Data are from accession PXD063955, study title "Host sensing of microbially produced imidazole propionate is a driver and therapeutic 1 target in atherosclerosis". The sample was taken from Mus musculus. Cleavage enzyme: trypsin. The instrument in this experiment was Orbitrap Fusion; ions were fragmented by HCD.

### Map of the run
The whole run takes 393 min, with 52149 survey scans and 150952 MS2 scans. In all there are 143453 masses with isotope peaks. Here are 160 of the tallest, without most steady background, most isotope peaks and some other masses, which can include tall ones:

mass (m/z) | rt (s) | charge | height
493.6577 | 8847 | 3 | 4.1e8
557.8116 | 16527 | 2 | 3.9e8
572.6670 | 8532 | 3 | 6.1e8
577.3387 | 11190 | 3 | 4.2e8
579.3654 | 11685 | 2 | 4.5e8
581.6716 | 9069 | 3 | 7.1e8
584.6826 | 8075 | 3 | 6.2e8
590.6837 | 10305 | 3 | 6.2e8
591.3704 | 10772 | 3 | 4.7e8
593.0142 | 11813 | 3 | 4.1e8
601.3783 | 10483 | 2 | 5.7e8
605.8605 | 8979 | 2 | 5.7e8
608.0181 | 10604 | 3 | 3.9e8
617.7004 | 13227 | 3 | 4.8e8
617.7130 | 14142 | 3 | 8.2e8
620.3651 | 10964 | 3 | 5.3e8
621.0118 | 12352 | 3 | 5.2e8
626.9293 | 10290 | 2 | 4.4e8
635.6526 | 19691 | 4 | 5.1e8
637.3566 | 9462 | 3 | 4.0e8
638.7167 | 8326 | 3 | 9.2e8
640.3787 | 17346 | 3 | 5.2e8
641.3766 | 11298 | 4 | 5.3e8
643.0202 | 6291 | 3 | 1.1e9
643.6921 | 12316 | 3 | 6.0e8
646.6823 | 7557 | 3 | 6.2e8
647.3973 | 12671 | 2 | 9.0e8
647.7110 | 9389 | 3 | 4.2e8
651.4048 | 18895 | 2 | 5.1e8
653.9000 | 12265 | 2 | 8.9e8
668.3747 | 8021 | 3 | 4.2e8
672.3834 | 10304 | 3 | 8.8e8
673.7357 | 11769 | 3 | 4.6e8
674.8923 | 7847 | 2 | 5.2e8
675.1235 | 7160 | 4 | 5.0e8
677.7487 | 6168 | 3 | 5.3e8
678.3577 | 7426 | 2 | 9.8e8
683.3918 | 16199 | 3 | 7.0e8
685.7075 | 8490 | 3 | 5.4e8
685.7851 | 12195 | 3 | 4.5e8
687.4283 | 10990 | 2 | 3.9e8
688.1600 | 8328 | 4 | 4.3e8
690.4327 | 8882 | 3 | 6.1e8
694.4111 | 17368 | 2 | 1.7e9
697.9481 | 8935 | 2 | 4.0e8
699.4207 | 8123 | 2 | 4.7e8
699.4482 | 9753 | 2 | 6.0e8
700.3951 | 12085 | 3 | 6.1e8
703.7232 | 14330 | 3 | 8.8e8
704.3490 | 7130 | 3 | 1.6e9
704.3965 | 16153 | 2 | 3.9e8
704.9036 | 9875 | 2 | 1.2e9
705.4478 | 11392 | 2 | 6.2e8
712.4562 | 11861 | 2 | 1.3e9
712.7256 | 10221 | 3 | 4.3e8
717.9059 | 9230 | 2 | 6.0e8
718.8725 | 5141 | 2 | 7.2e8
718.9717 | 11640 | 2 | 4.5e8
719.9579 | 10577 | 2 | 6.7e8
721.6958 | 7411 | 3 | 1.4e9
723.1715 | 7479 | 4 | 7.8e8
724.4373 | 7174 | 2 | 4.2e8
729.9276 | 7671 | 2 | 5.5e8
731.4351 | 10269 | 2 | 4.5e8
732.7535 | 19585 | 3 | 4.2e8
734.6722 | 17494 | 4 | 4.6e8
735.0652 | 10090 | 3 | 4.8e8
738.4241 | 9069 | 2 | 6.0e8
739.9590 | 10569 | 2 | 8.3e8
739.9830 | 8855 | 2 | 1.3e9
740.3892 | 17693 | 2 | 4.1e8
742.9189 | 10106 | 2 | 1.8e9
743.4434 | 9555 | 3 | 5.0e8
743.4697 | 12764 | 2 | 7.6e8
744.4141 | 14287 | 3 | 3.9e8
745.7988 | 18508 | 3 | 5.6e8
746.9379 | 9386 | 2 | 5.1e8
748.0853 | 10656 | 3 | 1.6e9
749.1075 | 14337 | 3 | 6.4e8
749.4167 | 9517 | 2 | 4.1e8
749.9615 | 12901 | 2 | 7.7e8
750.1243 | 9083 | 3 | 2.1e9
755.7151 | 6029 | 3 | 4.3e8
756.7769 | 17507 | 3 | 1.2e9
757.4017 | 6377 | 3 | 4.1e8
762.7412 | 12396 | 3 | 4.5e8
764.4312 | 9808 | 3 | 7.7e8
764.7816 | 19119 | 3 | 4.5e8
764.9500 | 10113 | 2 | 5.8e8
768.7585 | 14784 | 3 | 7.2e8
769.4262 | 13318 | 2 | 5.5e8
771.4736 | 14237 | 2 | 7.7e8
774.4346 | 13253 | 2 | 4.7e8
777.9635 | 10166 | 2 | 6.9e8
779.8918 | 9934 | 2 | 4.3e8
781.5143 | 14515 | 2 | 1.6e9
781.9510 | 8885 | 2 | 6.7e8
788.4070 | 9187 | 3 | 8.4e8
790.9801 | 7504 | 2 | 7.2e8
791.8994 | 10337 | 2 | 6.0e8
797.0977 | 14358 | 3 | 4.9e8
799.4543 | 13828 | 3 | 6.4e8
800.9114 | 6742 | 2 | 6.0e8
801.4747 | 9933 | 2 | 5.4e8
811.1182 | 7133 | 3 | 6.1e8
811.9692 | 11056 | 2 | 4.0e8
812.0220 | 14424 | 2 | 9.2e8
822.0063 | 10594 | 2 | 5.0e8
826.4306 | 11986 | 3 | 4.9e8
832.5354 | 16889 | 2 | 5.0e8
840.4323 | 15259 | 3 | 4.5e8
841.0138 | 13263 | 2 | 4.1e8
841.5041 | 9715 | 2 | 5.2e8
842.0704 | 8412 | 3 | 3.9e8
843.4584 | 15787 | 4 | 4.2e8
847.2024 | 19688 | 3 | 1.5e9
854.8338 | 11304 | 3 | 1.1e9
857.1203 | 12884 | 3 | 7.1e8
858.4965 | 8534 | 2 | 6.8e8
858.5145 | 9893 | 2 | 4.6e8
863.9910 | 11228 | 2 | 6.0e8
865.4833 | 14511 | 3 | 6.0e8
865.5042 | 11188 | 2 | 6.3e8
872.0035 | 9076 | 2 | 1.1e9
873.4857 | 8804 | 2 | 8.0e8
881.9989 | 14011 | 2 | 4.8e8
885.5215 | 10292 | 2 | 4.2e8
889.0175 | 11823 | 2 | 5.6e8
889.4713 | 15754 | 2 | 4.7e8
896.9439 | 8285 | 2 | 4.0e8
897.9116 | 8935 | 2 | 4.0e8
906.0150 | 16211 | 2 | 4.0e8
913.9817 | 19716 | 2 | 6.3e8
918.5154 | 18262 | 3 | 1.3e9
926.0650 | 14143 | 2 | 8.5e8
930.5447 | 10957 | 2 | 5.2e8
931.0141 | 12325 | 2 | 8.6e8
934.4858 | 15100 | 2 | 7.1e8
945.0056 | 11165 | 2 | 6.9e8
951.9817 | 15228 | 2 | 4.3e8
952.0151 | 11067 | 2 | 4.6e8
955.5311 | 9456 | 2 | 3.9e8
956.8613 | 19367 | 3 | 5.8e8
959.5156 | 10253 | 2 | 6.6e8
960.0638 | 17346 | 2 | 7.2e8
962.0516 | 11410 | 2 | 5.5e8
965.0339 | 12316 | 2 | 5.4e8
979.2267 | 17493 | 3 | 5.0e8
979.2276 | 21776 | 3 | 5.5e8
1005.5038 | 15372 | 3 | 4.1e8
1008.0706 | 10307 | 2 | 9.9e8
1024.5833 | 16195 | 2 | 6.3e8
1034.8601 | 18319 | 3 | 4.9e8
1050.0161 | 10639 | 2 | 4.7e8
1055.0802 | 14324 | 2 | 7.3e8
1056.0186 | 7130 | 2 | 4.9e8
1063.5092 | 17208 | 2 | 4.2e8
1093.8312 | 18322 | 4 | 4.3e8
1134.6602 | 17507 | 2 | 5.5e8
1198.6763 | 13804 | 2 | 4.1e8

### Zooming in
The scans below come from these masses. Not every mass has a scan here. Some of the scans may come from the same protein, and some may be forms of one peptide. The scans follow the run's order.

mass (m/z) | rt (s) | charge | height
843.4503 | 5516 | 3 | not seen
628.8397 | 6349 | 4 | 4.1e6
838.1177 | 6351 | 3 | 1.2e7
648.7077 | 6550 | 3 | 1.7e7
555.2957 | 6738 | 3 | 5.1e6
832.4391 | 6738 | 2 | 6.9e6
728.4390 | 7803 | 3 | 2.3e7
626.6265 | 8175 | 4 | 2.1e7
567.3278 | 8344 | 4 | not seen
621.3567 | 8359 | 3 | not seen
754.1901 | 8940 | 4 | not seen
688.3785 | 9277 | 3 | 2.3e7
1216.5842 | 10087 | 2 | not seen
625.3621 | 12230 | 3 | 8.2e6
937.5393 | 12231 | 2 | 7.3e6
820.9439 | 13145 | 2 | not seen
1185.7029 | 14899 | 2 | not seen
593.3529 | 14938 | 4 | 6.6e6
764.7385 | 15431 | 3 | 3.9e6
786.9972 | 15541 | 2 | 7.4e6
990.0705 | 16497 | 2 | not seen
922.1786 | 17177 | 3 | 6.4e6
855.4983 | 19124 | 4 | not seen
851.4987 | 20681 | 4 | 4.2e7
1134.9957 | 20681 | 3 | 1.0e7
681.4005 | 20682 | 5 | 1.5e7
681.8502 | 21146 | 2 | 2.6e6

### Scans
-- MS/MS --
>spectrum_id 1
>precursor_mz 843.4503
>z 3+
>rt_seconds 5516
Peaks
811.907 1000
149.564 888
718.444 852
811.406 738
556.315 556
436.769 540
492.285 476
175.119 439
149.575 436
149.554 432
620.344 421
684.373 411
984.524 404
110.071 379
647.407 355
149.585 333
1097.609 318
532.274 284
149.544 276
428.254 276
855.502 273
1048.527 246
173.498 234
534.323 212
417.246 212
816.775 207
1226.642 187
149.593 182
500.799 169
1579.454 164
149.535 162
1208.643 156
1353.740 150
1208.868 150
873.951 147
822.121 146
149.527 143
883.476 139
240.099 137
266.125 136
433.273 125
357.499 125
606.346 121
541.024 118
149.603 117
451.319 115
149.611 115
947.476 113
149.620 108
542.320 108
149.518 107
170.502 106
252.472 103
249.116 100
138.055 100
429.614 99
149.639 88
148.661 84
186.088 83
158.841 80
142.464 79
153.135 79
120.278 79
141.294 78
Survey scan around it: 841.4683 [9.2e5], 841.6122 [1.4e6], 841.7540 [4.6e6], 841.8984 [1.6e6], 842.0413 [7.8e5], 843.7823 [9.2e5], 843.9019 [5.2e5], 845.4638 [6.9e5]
Fragment annotation:
imm. H	110.071
y1	175.119
b5^2+	428.254
b1	433.273
b6^2+	492.285
b2	534.323
b7^2+	556.315
b8^2+	620.344
b3	647.407
b9^2+	684.373
b4	718.444
precursor-64^3+	822.121
b5	855.502
y8-64	883.476
y8	947.476
y9-64	984.524
y9	1048.527
y10-64	1097.609
Peptide: [TMTpro]-QTIAHQQQQLTNLQM[Oxidation]AAQR (prob. 99%)
Source protein: a variant or close relative of Poly(U)-binding-splicing factor PUF60 (Puf60, Q3UEB3)

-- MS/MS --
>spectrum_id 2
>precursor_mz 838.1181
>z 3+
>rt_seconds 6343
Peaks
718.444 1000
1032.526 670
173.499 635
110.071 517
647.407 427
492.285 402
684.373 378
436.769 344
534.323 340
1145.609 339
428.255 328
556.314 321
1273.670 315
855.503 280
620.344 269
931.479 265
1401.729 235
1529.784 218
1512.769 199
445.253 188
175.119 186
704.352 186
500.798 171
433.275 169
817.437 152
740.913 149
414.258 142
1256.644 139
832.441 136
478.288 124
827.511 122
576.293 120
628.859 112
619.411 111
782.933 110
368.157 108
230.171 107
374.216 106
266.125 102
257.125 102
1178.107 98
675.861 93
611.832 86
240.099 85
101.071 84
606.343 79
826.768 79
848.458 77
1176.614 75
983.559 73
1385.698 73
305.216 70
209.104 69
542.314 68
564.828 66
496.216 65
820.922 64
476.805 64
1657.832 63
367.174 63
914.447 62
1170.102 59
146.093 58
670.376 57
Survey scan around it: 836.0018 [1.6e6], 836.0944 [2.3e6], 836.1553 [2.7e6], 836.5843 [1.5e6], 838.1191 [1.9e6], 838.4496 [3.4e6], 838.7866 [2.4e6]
Relative to scan 1, this peptide measures about 16.00 Da lighter. The peaks in common include that scan's b4, b5, b5^2+, b6^2+, b7^2+, b8^2+, b9^2+ and y1. Shifted by that mass: scan 1's y8 to 931.479, y9 to 1032.526.
Fragment annotation:
imm. Q	101.071
imm. H	110.071
y1	175.119
internal-AH	209.104
internal-QQ	257.125
internal-HQ	266.125
whole tag	305.216
y3	374.216
b5^2+	428.255
b1	433.275
y4	445.253
b6^2+	492.285
b2	534.323
b7^2+	556.314
y5	576.293
b8-17^2+	611.832
a3	619.411
b8^2+	620.344
b3	647.407
b9-17^2+	675.861
b9^2+	684.373
y6	704.352
b4	718.444
b10^2+	740.913
b11-17^2+	782.933
y7	817.437
y14-17^2+	820.922
a5	827.511
precursor-17^3+	832.441
b12^2+	848.458
b5	855.503
y8-17	914.447
y8	931.479
b6	983.559
y9	1032.526
y10	1145.609
y11-17	1256.644
y11	1273.670
y12	1401.729
y13-17	1512.769
y13	1529.784
y14	1657.832
Peptide: [TMTpro]-QTIAHQQQQLTNLQMAAQR (prob. 99%)
Source protein: a variant or close relative of Poly(U)-binding-splicing factor PUF60 (Puf60, Q3UEB3)

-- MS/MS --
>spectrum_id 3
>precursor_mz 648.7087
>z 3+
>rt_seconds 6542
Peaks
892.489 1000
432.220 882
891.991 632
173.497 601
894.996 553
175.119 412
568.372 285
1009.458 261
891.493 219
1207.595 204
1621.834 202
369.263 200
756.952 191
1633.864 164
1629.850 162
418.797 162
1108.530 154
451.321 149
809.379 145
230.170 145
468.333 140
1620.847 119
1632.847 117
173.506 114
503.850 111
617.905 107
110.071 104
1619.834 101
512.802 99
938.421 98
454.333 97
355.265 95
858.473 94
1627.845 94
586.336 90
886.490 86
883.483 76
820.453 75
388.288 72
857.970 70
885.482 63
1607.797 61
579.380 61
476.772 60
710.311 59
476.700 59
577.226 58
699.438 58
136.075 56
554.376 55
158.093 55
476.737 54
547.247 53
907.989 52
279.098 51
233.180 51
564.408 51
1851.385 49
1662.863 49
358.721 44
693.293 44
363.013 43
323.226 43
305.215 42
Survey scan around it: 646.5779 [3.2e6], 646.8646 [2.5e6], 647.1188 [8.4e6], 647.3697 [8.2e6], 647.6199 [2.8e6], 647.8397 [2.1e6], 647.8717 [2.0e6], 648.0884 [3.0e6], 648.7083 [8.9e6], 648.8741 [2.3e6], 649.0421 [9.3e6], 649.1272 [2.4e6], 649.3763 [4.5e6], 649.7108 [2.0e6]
Fragment annotation:
imm. Y	136.075
y1-17	158.093
y1	175.119
whole tag	305.215
b1^2+	369.263
b2^2+	418.797
y3	432.220
b3^2+	468.333
b4^2+	503.850
y4	547.247
b5^2+	568.372
b6^2+	617.905
b7^2+	699.438
y5	710.311
b8^2+	756.952
y6	809.379
y7	938.421
y8	1009.458
y9	1108.530
y10	1207.595
Peptide: [TMTpro]-K[TMTpro]VVAEVYDQER (prob. 99%)
Source protein: Poly(U)-binding-splicing factor PUF60 (Puf60, Q3UEB3)

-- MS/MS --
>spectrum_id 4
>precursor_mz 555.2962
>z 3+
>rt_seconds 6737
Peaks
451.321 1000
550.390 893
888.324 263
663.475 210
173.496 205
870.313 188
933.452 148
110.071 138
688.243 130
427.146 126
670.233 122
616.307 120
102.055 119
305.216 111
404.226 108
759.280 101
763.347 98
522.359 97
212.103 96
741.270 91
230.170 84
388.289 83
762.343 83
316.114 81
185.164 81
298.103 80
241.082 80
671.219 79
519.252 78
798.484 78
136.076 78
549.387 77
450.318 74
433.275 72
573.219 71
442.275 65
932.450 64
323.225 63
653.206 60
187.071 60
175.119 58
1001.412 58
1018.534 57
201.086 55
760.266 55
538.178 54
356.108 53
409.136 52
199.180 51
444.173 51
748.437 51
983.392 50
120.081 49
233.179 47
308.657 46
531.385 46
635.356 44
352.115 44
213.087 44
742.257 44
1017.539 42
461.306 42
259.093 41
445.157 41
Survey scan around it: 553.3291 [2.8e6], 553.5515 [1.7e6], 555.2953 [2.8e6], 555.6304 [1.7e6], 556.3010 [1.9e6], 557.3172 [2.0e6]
Fragment annotation:
imm. E	102.055
internal-GE	187.071
internal-AE	201.086
internal-EE-18	241.082
internal-EE	259.093
b3-17	298.103
whole tag	305.216
internal-GEE	316.114
b4-17	427.146
b4	444.173
internal-GEEE	445.157
y1	451.321
y2	550.390
b5	573.219
y3	663.475
b6-18	670.233
b6-17	671.219
b6	688.243
b7-18	741.270
b7-17	742.257
b7	759.280
b8-18	870.313
b8	888.324
b9-18	983.392
b9	1001.412
Peptide: QGEEEDAEIIVK[TMTpro] (prob. 99%)
Source protein: Poly(U)-binding-splicing factor PUF60 (Puf60, Q3UEB3)

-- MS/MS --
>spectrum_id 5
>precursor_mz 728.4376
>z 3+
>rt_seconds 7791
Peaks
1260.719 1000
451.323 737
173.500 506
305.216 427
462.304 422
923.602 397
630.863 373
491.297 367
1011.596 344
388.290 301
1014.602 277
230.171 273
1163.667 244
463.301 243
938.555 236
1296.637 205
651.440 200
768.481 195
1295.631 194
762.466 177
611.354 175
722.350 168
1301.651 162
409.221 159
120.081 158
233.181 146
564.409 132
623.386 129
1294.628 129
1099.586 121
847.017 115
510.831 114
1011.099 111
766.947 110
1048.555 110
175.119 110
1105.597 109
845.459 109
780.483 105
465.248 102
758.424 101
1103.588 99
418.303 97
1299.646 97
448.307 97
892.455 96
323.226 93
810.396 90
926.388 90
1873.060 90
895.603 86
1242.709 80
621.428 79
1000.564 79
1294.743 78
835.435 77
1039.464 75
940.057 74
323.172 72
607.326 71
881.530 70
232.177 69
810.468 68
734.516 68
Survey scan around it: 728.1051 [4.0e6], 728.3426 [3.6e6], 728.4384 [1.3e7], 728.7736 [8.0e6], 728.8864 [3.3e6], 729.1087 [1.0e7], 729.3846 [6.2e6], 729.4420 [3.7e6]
Fragment annotation:
whole tag	305.216
internal-PPQ	323.172
y1	451.323
b2^2+	462.304
a1	463.301
b1	491.297
b3^2+	510.831
y2	564.409
b5^2+	623.386
y9^2+	630.863
y3	651.440
b8-17^2+	758.424
y4-18	762.466
b8^2+	766.947
y4	780.483
b9^2+	810.468
y10^2+	847.017
y5	881.530
a2	895.603
b2	923.602
y6	938.555
y8	1163.667
y9-18	1242.709
y9	1260.719
Peptide: [TMTpro]-WK[TMTpro]PPQGTESIK[TMTpro] (prob. 99%)
Source protein: Poly(U)-binding-splicing factor PUF60 (Puf60, Q3UEB3)

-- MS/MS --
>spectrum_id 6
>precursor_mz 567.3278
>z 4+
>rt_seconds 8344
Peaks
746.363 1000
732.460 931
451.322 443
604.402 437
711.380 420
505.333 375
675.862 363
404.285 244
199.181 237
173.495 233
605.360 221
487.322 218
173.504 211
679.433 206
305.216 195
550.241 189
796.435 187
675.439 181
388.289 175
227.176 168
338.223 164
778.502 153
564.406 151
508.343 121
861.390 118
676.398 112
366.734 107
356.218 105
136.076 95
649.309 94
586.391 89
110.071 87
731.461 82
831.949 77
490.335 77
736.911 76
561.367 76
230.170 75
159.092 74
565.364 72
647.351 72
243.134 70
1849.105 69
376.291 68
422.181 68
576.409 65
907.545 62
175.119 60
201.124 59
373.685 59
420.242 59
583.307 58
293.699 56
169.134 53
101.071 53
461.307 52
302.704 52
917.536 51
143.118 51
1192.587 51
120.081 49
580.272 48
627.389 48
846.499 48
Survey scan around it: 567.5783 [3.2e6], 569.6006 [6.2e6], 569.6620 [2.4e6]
Fragment annotation:
imm. Q	101.071
y1	175.119
internal-TV	201.124
whole tag	305.216
y6^2+	373.685
a1	376.291
b1	404.285
y3	422.181
b2-18	487.322
internal-GK[TMTpro]	490.335
b2	505.333
y4	550.241
internal-AGK[TMTpro]	561.367
a3	576.409
b3-18	586.391
b3	604.402
internal-GK[TMTpro]D	605.360
y8^2+	647.351
y5	649.309
b4	675.439
y9^2+	675.862
internal-AGK[TMTpro]D	676.398
y10^2+	711.380
b5	732.460
y6	746.363
y12^2+	796.435
y13^2+	831.949
y7	861.390
Peptide: [TMTpro]-VTVAGLAGK[TMTpro]DPVQC[Carbamidomethyl]SR (prob. 99%)
Source protein: Parkinson disease protein 7 homolog (Park7, Q99LX0)

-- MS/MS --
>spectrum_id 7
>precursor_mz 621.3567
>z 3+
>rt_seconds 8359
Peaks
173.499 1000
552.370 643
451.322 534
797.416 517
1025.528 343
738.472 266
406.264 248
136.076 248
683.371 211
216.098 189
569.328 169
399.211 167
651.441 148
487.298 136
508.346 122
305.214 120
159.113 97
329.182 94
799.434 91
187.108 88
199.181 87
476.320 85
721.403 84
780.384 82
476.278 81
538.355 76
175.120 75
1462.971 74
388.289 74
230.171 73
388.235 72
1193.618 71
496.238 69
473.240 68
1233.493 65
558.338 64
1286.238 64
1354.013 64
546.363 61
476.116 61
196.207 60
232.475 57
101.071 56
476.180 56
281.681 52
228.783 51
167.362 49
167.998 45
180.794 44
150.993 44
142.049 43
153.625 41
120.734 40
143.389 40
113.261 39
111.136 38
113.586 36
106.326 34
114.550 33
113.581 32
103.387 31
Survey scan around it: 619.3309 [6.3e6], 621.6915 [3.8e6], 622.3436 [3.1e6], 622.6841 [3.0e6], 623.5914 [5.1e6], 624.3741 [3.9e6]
Fragment annotation:
imm. Y	136.076
internal-VS-28	159.113
internal-VS	187.108
whole tag	305.214
b1	406.264
y1	451.322
y2	552.370
b2	569.328
y3	651.441
b3	683.371
y4	738.472
b4-17	780.384
b4	797.416
b6	1025.528
b8-18	1193.618
Peptide: [TMTpro]-TYNNLDVSVTK[TMTpro] (prob. 99%)
Source protein: 5'-AMP-activated protein kinase subunit gamma-1 (Prkag1, O54950)

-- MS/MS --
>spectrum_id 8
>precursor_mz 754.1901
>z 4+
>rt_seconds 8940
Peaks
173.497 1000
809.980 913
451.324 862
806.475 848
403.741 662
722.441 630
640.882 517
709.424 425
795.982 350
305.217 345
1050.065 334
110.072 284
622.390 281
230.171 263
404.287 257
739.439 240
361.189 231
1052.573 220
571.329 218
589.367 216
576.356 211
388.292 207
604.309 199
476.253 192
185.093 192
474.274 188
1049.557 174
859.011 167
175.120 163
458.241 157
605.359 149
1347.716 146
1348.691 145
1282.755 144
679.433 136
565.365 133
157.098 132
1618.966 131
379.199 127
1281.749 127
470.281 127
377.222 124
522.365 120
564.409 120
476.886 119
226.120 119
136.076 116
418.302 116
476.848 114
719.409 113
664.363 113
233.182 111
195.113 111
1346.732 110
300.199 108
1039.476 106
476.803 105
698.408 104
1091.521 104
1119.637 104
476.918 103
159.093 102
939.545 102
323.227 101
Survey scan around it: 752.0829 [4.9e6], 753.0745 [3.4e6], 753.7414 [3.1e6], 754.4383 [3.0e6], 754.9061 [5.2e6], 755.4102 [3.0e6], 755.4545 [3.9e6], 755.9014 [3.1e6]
Fragment annotation:
whole tag	305.217
internal-PPPS	379.199
y5^2+	403.741
y1	451.324
internal-PPPPS	476.253
y2	565.365
y3-17	605.359
y3	622.390
b7^2+	640.882
b4	664.363
y4	709.424
y15^3+	722.441
y5	806.475
b10^2+	809.980
b10	1618.966
Peptide: [TMTpro]-SSQGPSK[TMTpro]PQLPPPPSIPSGNK[TMTpro] via the M+1 peak (prob. 90%)
Source protein: YLP motif-containing protein 1 (Ylpm1, D3YWX2)

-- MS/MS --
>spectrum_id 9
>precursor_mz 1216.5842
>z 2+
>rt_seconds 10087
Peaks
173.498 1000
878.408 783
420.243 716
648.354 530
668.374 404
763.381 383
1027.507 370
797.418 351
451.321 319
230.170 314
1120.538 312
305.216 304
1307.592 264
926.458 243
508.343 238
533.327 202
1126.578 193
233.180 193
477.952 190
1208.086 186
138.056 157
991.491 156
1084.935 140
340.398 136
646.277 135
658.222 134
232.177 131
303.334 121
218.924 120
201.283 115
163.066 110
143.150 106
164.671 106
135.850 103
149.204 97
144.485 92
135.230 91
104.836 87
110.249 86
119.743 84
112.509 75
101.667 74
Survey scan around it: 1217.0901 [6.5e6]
Fragment annotation:
whole tag	305.216
b1	420.243
y1	451.321
y2	508.343
b2	533.327
b3	648.354
y3	668.374
b4	763.381
y4	797.418
b5	878.408
y5	926.458
b6	991.491
y6	1027.507
b7	1120.538
y7	1126.578
precursor-17^2+	1208.086
Peptide: [TMTpro]-DIDDDLEGEVTEEC[Carbamidomethyl]GK[TMTpro] (prob. 99%)
Source protein: Poly(U)-binding-splicing factor PUF60 (Puf60, Q3UEB3)

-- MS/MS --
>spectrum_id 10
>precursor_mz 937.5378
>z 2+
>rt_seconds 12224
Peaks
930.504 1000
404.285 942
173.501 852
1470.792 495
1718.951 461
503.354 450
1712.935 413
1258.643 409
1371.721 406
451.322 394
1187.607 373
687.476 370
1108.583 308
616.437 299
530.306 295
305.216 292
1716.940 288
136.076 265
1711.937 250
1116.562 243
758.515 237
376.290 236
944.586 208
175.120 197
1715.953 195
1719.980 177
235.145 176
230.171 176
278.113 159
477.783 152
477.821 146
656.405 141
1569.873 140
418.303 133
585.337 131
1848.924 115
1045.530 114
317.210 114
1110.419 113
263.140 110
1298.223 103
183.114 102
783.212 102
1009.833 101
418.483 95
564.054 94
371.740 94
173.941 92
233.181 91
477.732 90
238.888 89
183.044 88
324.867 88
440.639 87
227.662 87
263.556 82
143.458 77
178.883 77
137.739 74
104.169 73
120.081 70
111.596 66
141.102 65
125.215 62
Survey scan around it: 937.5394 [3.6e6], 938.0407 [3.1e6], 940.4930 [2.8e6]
Fragment annotation:
y1	175.120
whole tag	305.216
a1	376.290
b1	404.285
b2	503.354
y5	530.306
b3	616.437
b4	687.476
b5	758.515
y9	930.504
b7	944.586
y10	1045.530
y11	1116.562
y12	1187.607
y13	1258.643
y14	1371.721
y15	1470.792
Peptide: [TMTpro]-VVLAAADLGTEAGVQR (prob. 99%)
Source protein: Sepiapterin reductase (Spr, Q64105)

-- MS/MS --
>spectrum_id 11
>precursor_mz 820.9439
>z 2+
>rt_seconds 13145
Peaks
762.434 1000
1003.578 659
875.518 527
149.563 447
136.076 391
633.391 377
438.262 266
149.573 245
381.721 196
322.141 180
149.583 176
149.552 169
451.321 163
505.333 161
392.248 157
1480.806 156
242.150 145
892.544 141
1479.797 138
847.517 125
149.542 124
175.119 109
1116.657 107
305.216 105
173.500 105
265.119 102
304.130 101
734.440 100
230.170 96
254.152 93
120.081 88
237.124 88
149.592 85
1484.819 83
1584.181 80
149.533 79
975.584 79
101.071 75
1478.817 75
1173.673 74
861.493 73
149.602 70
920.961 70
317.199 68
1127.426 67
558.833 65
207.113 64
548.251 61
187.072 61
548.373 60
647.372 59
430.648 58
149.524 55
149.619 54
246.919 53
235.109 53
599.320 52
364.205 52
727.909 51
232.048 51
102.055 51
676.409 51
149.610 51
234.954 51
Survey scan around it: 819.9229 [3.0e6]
Fragment annotation:
imm. Q	101.071
imm. E	102.055
imm. Y	136.076
y2-17	187.072
internal-GTY-18	304.130
whole tag	305.216
internal-GTY	322.141
b1	392.248
b2	505.333
b3	633.391
a4	734.440
b4	762.434
a5	847.517
b5	875.518
a6	975.584
b6	1003.578
b7	1116.657
b8	1173.673
Peptide: [TMTpro]-SLQELQIGTYAN (prob. 99%)
Source protein: 5'-AMP-activated protein kinase subunit gamma-1 (Prkag1, O54950)

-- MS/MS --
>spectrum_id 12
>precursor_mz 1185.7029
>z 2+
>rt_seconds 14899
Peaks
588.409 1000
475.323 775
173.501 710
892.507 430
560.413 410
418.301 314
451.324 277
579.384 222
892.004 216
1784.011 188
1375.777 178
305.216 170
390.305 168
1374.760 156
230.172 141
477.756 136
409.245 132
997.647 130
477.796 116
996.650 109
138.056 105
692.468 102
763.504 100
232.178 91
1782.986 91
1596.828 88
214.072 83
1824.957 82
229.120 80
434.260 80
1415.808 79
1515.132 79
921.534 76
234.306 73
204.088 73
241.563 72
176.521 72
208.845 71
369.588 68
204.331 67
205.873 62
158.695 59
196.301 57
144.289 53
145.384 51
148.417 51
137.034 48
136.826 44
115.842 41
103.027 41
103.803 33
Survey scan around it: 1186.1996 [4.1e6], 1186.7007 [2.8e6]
Fragment annotation:
whole tag	305.216
a1	390.305
internal-PPLT	409.245
b1	418.301
y1	451.324
b2	475.323
a3	560.413
y2	579.384
b3	588.409
y3	692.468
y4	763.504
y13^2+	892.004
y13^2+ M+1	892.507
b7	996.650
b7 M+1	997.647
y9	1374.760
Peptide: [TMTpro]-LGLPPLTPEQQEALQK[TMTpro] (prob. 99%)
Source protein: Poly(U)-binding-splicing factor PUF60 (Puf60, Q3UEB3)

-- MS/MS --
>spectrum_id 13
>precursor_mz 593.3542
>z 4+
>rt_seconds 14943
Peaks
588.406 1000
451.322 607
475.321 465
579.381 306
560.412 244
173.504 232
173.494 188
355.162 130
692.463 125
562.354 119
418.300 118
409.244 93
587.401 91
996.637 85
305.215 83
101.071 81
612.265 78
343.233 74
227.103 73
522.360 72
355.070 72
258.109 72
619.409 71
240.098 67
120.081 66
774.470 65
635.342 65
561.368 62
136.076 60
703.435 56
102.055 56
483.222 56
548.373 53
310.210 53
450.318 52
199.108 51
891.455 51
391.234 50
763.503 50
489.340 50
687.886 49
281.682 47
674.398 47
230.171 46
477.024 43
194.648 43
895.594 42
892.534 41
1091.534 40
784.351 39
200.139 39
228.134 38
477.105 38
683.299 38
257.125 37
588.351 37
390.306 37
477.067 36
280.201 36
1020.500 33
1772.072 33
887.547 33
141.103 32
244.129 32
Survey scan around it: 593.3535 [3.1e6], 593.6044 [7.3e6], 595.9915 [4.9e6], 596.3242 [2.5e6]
The same neutral mass as scan 12, at another charge. Shared peaks include that scan's b1, b2, b3, b7, y1, y2, y3 and y4.
Fragment annotation:
imm. Q	101.071
imm. E	102.055
internal-TP	199.108
internal-PE	227.103
internal-EQ-18	240.098
internal-QQ	257.125
internal-EQ	258.109
y2-17^2+	281.682
whole tag	305.215
internal-PEQ	355.162
a1	390.306
internal-PPLT	409.244
b1	418.300
y1	451.322
b2	475.321
internal-PEQQ	483.222
a3	560.412
y2-18	561.368
y2-17	562.354
y2	579.381
b3	588.406
internal-PEQQE	612.265
internal-PPLTPE	635.342
internal-PEQQEA	683.299
y9^2+	687.886
y3	692.463
y4	763.503
b6	895.594
b7	996.637
Peptide: [TMTpro]-LGLPPLTPEQQEALQK[TMTpro] (prob. 99%)
Source protein: Poly(U)-binding-splicing factor PUF60 (Puf60, Q3UEB3)

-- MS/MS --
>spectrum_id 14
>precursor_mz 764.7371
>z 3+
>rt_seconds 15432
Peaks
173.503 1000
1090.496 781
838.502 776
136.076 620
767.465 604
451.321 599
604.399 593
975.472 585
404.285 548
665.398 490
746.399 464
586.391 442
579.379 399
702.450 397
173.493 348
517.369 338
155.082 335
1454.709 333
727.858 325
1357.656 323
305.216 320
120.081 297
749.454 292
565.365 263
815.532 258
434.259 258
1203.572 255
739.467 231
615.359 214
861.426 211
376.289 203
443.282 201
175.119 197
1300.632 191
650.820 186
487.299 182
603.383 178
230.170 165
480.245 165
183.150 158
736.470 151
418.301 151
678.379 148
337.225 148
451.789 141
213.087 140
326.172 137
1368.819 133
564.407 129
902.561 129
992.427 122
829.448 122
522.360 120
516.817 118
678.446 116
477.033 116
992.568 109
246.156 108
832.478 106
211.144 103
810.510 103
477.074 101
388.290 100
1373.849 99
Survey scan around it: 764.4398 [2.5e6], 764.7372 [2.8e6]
Fragment annotation:
imm. Y	136.076
internal-PG	155.082
y1	175.119
internal-PL-28	183.150
internal-PL	211.144
y2	246.156
whole tag	305.216
internal-PLD	326.172
a1	376.289
b1	404.285
internal-PGPLD	480.245
y4	487.299
b2	517.369
b3-18	586.391
b3	604.399
y5	615.359
y11^2+	650.820
y13^2+	727.858
a4	739.467
y6	746.399
b4-18	749.454
b4	767.465
a5	810.510
b5	838.502
y7	861.426
y8	975.472
b7	992.568
y9	1090.496
y10	1203.572
y11	1300.632
y12	1357.656
y13	1454.709
Peptide: [TMTpro]-VLSYAPGPLDNDMQQLAR (prob. 99%)
Source protein: Sepiapterin reductase (Spr, Q64105)
Apparently also in the isolation window: [TMTpro]-LGGAVLSFSEATSSVQK[TMTpro], 3+, precursor 763.77. Ions: y1 451.321, y2 579.379, b4 603.383, y3 678.446, b5 702.450, b6 815.532, b7 902.561

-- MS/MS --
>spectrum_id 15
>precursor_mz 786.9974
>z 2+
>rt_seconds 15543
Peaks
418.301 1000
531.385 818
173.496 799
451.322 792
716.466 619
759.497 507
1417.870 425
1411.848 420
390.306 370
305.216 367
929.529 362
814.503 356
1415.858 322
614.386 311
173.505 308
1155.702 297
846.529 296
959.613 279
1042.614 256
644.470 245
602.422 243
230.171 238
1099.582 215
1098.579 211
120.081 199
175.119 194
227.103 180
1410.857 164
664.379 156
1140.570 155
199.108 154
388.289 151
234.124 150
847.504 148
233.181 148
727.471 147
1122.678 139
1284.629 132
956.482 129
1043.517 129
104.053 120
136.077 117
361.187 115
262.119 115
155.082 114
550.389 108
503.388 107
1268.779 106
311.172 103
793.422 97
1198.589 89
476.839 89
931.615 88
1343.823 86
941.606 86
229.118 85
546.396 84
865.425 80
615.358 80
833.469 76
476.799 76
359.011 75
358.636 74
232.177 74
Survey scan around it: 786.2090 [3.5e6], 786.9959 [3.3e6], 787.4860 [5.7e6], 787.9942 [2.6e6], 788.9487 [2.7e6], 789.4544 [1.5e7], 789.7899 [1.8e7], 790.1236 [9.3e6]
Fragment annotation:
imm. Y	136.077
internal-ID	229.118
whole tag	305.216
a1	390.306
b1	418.301
y1	451.322
a2	503.388
b2	531.385
y2	614.386
b3	644.470
y3	727.471
b4	759.497
y4	814.503
b5	846.529
y5	929.529
a6	931.615
b6-18	941.606
b6	959.613
y6	1042.614
b7	1122.678
y7	1155.702
Peptide: [TMTpro]-ILIDSIYK[TMTpro] (prob. 99%)
Source protein: 1-phosphatidylinositol 4,5-bisphosphate phosphodiesterase eta-1 (Plch1, Q4KWH5)
Apparently also in the isolation window: [TMTpro]-LIANMPESGPSYEFQLTR, 3+, precursor 786.41. Ions: y1 175.119, b3 602.422, y5 664.379, b4 716.466, y6 793.422, b5 847.504, y7 956.482, y8 1043.517, y9 1140.570, y11 1284.629

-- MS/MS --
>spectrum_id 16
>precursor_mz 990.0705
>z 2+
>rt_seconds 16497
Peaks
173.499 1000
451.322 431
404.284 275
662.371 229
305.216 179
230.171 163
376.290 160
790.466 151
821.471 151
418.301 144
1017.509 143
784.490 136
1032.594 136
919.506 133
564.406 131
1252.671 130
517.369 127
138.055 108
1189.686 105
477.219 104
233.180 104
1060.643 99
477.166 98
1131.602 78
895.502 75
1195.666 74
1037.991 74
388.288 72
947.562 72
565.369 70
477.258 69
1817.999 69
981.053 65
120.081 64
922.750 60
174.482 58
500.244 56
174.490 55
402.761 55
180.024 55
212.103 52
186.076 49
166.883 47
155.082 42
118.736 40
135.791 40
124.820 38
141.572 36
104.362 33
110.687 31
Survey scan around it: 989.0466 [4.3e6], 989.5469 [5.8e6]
Fragment annotation:
whole tag	305.216
a1	376.290
b1	404.284
y1	451.322
b2	517.369
y2	564.406
y4	784.490
b5	790.466
b6	919.506
y5	947.562
b7	1032.594
y6	1060.643
y7	1189.686
b8	1195.666
b9	1252.671
Peptide: [TMTpro]-VLGTDELYGYLK[TMTpro] (prob. 99%)
Source protein: Casein kinase II subunit alpha' (Csnk2a2, O54833)

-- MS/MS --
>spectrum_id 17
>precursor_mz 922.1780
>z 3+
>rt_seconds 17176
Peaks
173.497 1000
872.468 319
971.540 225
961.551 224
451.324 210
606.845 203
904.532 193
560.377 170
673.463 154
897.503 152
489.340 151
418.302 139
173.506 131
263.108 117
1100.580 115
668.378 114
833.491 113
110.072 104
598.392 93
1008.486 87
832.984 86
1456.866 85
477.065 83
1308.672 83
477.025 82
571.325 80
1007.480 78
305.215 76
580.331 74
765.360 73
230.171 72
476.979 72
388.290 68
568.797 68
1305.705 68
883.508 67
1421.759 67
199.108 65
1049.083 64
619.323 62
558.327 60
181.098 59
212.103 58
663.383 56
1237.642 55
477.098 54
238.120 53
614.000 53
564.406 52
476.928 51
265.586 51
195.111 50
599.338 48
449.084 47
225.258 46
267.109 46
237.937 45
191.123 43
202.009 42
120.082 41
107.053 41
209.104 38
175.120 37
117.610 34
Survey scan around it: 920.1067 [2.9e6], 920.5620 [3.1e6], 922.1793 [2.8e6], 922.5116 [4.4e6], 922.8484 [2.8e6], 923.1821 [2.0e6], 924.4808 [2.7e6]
Fragment annotation:
imm. H	110.072
imm. F	120.082
internal-PT-18	181.098
internal-PT	199.108
internal-AH	209.104
internal-HE	267.109
whole tag	305.215
b1	418.302
y1	451.324
b2	489.340
b3	560.377
y8^2+	619.323
y3	668.378
b4	673.463
b14^2+	832.984
b5	833.491
y5	872.468
b15^2+	897.503
b6	904.532
b7	961.551
y6	971.540
b18^2+	1049.083
y7	1100.580
y8	1237.642
y9	1308.672
y10	1421.759
b12	1456.866
Peptide: [TMTpro]-IAAIC[Carbamidomethyl]AGPTALLAHEVGFGC[Carbamidomethyl]K[TMTpro] (prob. 99%)
Source protein: Parkinson disease protein 7 homolog (Park7, Q99LX0)

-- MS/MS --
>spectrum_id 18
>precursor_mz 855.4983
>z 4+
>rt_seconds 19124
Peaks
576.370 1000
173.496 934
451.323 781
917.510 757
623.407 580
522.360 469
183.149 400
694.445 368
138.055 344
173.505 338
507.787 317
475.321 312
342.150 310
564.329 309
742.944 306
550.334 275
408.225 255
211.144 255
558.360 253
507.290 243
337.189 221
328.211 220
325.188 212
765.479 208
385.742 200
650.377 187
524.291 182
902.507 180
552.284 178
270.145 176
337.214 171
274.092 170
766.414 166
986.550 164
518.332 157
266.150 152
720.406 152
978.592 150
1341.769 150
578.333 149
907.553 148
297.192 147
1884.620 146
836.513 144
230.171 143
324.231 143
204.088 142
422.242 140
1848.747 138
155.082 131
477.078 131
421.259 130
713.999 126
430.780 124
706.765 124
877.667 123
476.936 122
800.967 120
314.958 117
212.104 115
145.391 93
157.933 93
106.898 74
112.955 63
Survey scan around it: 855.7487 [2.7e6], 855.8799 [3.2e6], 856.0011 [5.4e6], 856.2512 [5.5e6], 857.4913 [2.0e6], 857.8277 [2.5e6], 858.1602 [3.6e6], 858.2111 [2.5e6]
Fragment annotation:
internal-PGG	212.104
internal-PPA	266.150
internal-TPA	270.145
internal-PLL	324.231
internal-PGGL	325.188
internal-PPAA	337.189
internal-PPM[Oxidation]	342.150
internal-PPAAA	408.225
internal-PGGLP	422.242
y1	451.323
b2	475.321
internal-PPAAAV	507.290
y2	522.360
internal-PPM[Oxidation]PL	552.284
b3-18	558.360
b3	576.370
y3	623.407
y4	694.445
y14^2+	742.944
y5	765.479
y6	836.513
y7	907.553
b6	917.510
y8	978.592
b10	1341.769
Peptide: [TMTpro]-AVTPPM[Oxidation]PLLTPATPGGLPPAAAVAAAAATAK[TMTpro] (prob. 90%)
Source protein: Poly(U)-binding-splicing factor PUF60 (Puf60, Q3UEB3)

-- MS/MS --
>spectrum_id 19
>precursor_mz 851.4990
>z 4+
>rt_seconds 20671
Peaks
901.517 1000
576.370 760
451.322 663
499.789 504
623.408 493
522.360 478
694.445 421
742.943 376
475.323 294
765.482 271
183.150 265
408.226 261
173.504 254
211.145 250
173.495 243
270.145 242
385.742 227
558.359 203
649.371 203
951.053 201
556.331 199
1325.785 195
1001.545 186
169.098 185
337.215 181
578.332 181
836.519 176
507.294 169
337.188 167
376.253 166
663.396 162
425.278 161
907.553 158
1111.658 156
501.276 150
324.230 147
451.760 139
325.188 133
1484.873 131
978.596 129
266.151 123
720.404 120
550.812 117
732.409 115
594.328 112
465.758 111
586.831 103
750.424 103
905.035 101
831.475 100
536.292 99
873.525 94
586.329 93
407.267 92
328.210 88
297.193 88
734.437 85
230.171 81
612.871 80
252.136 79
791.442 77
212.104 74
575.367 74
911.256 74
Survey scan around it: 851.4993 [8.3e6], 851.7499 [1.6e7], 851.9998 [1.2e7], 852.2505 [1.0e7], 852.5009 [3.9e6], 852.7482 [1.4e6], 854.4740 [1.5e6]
Relative to scan 18, the neutral mass is about 16.00 Da lighter. The peaks in common include scan 18's y2, y3, y4, y5, y6, y7, y8 and y14^2+. Moved by the same mass: that scan's b6 to 901.517, b10 to 1325.785.
Fragment annotation:
internal-PA	169.098
internal-PL-28	183.150
internal-PL	211.145
internal-PGG	212.104
internal-TPA-18	252.136
internal-PPA	266.151
internal-TPA	270.145
internal-PLL	324.230
internal-PGGL	325.188
internal-PPAA	337.188
b1	376.253
internal-PPAAA	408.226
internal-PLLT	425.278
y1	451.322
b2	475.323
internal-PPAAAV	507.294
y2	522.360
internal-PPMPL	536.292
b3-18	558.359
b3	576.370
y3	623.408
y4	694.445
y14-17^2+	734.437
y14^2+	742.943
y5	765.482
y6	836.519
a6	873.525
b6	901.517
y18^2+	905.035
y7	907.553
y8	978.596
b8	1111.658
b10	1325.785
y14	1484.873
Peptide: [TMTpro]-AVTPPMPLLTPATPGGLPPAAAVAAAAATAK[TMTpro] (prob. 99%)
Source protein: Poly(U)-binding-splicing factor PUF60 (Puf60, Q3UEB3)

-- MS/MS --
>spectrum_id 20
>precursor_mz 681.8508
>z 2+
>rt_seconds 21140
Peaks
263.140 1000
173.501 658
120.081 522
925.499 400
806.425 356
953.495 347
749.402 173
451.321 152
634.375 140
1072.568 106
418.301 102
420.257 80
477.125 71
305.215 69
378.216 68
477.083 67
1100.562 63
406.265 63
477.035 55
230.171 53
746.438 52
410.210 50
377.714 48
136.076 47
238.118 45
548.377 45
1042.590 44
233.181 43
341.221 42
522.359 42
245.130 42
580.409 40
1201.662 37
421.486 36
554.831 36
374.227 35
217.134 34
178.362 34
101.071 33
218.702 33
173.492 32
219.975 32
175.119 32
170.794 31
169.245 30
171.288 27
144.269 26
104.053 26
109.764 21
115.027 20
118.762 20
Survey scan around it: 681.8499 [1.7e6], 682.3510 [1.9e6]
Fragment annotation:
imm. F	120.081
y2-18	245.130
y2	263.140
whole tag	305.215
b1	406.265
y3	410.210
b3	634.375
b4	749.402
b5	806.425
a6	925.499
b6	953.495
a7	1072.568
b7	1100.562
Peptide: [TMTpro]-TLDDGFFPF (prob. 99%)
Source protein: YLP motif-containing protein 1 (Ylpm1, D3YWX2)

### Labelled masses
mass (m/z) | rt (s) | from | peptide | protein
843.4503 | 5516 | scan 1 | [TMTpro]-QTIAHQQQQLTNLQM[Oxidation]AAQR | a variant or close relative of Puf60
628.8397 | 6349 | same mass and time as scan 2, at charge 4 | [TMTpro]-QTIAHQQQQLTNLQMAAQR | a variant or close relative of Puf60
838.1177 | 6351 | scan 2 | [TMTpro]-QTIAHQQQQLTNLQMAAQR | a variant or close relative of Puf60
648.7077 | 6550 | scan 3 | [TMTpro]-K[TMTpro]VVAEVYDQER | Puf60
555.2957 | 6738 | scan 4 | QGEEEDAEIIVK[TMTpro] | Puf60
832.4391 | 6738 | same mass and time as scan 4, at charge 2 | QGEEEDAEIIVK[TMTpro] | Puf60
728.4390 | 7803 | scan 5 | [TMTpro]-WK[TMTpro]PPQGTESIK[TMTpro] | Puf60
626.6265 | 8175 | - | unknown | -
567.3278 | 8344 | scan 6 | [TMTpro]-VTVAGLAGK[TMTpro]DPVQC[Carbamidomethyl]SR | Park7
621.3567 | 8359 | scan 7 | [TMTpro]-TYNNLDVSVTK[TMTpro] | Prkag1
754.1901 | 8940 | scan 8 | [TMTpro]-SSQGPSK[TMTpro]PQLPPPPSIPSGNK[TMTpro] via the M+1 peak | Ylpm1
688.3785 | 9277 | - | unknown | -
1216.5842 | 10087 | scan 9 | [TMTpro]-DIDDDLEGEVTEEC[Carbamidomethyl]GK[TMTpro] | Puf60
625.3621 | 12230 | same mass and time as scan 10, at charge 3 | [TMTpro]-VVLAAADLGTEAGVQR | Spr
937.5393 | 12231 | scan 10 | [TMTpro]-VVLAAADLGTEAGVQR | Spr
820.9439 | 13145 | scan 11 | [TMTpro]-SLQELQIGTYAN | Prkag1
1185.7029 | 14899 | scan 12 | [TMTpro]-LGLPPLTPEQQEALQK[TMTpro] | Puf60
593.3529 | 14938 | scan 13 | [TMTpro]-LGLPPLTPEQQEALQK[TMTpro] | Puf60
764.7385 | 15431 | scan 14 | [TMTpro]-VLSYAPGPLDNDMQQLAR | Spr
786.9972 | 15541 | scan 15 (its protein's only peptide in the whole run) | [TMTpro]-ILIDSIYK[TMTpro] | Plch1 (rests on one peptide)
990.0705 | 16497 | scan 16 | [TMTpro]-VLGTDELYGYLK[TMTpro] | Csnk2a2
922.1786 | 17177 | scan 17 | [TMTpro]-IAAIC[Carbamidomethyl]AGPTALLAHEVGFGC[Carbamidomethyl]K[TMTpro] | Park7
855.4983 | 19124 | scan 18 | [TMTpro]-AVTPPM[Oxidation]PLLTPATPGGLPPAAAVAAAAATAK[TMTpro] | Puf60
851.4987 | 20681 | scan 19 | [TMTpro]-AVTPPMPLLTPATPGGLPPAAAVAAAAATAK[TMTpro] | Puf60
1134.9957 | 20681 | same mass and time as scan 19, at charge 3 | [TMTpro]-AVTPPMPLLTPATPGGLPPAAAVAAAAATAK[TMTpro] | Puf60
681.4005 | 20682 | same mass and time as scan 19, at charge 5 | [TMTpro]-AVTPPMPLLTPATPGGLPPAAAVAAAAATAK[TMTpro] | Puf60
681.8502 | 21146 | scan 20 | [TMTpro]-TLDDGFFPF | Ylpm1

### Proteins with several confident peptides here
- Scans 1, 2, 3, 4, 5, 9, 12, 13, 18 and 19: 7 peptides of Poly(U)-binding-splicing factor PUF60 (Puf60, Q3UEB3) or of its close relatives.
- Scans 6 and 17: 2 peptides of Parkinson disease protein 7 homolog (Park7, Q99LX0). These scans cover residues 33-48 and 102-122 of its 189 residues.
- Scans 7 and 11: 2 peptides of 5'-AMP-activated protein kinase subunit gamma-1 (Prkag1, O54950). These scans cover residues 191-202 and 253-263 of its 330 residues.
- Scans 8 and 20: 2 peptides of YLP motif-containing protein 1 (Ylpm1, D3YWX2). These scans cover residues 235-255 and 1913-1921 of its 2139 residues.
- Scans 10 and 14: 2 peptides of Sepiapterin reductase (Spr, Q64105). These scans cover residues 64-79 and 194-211 of its 261 residues.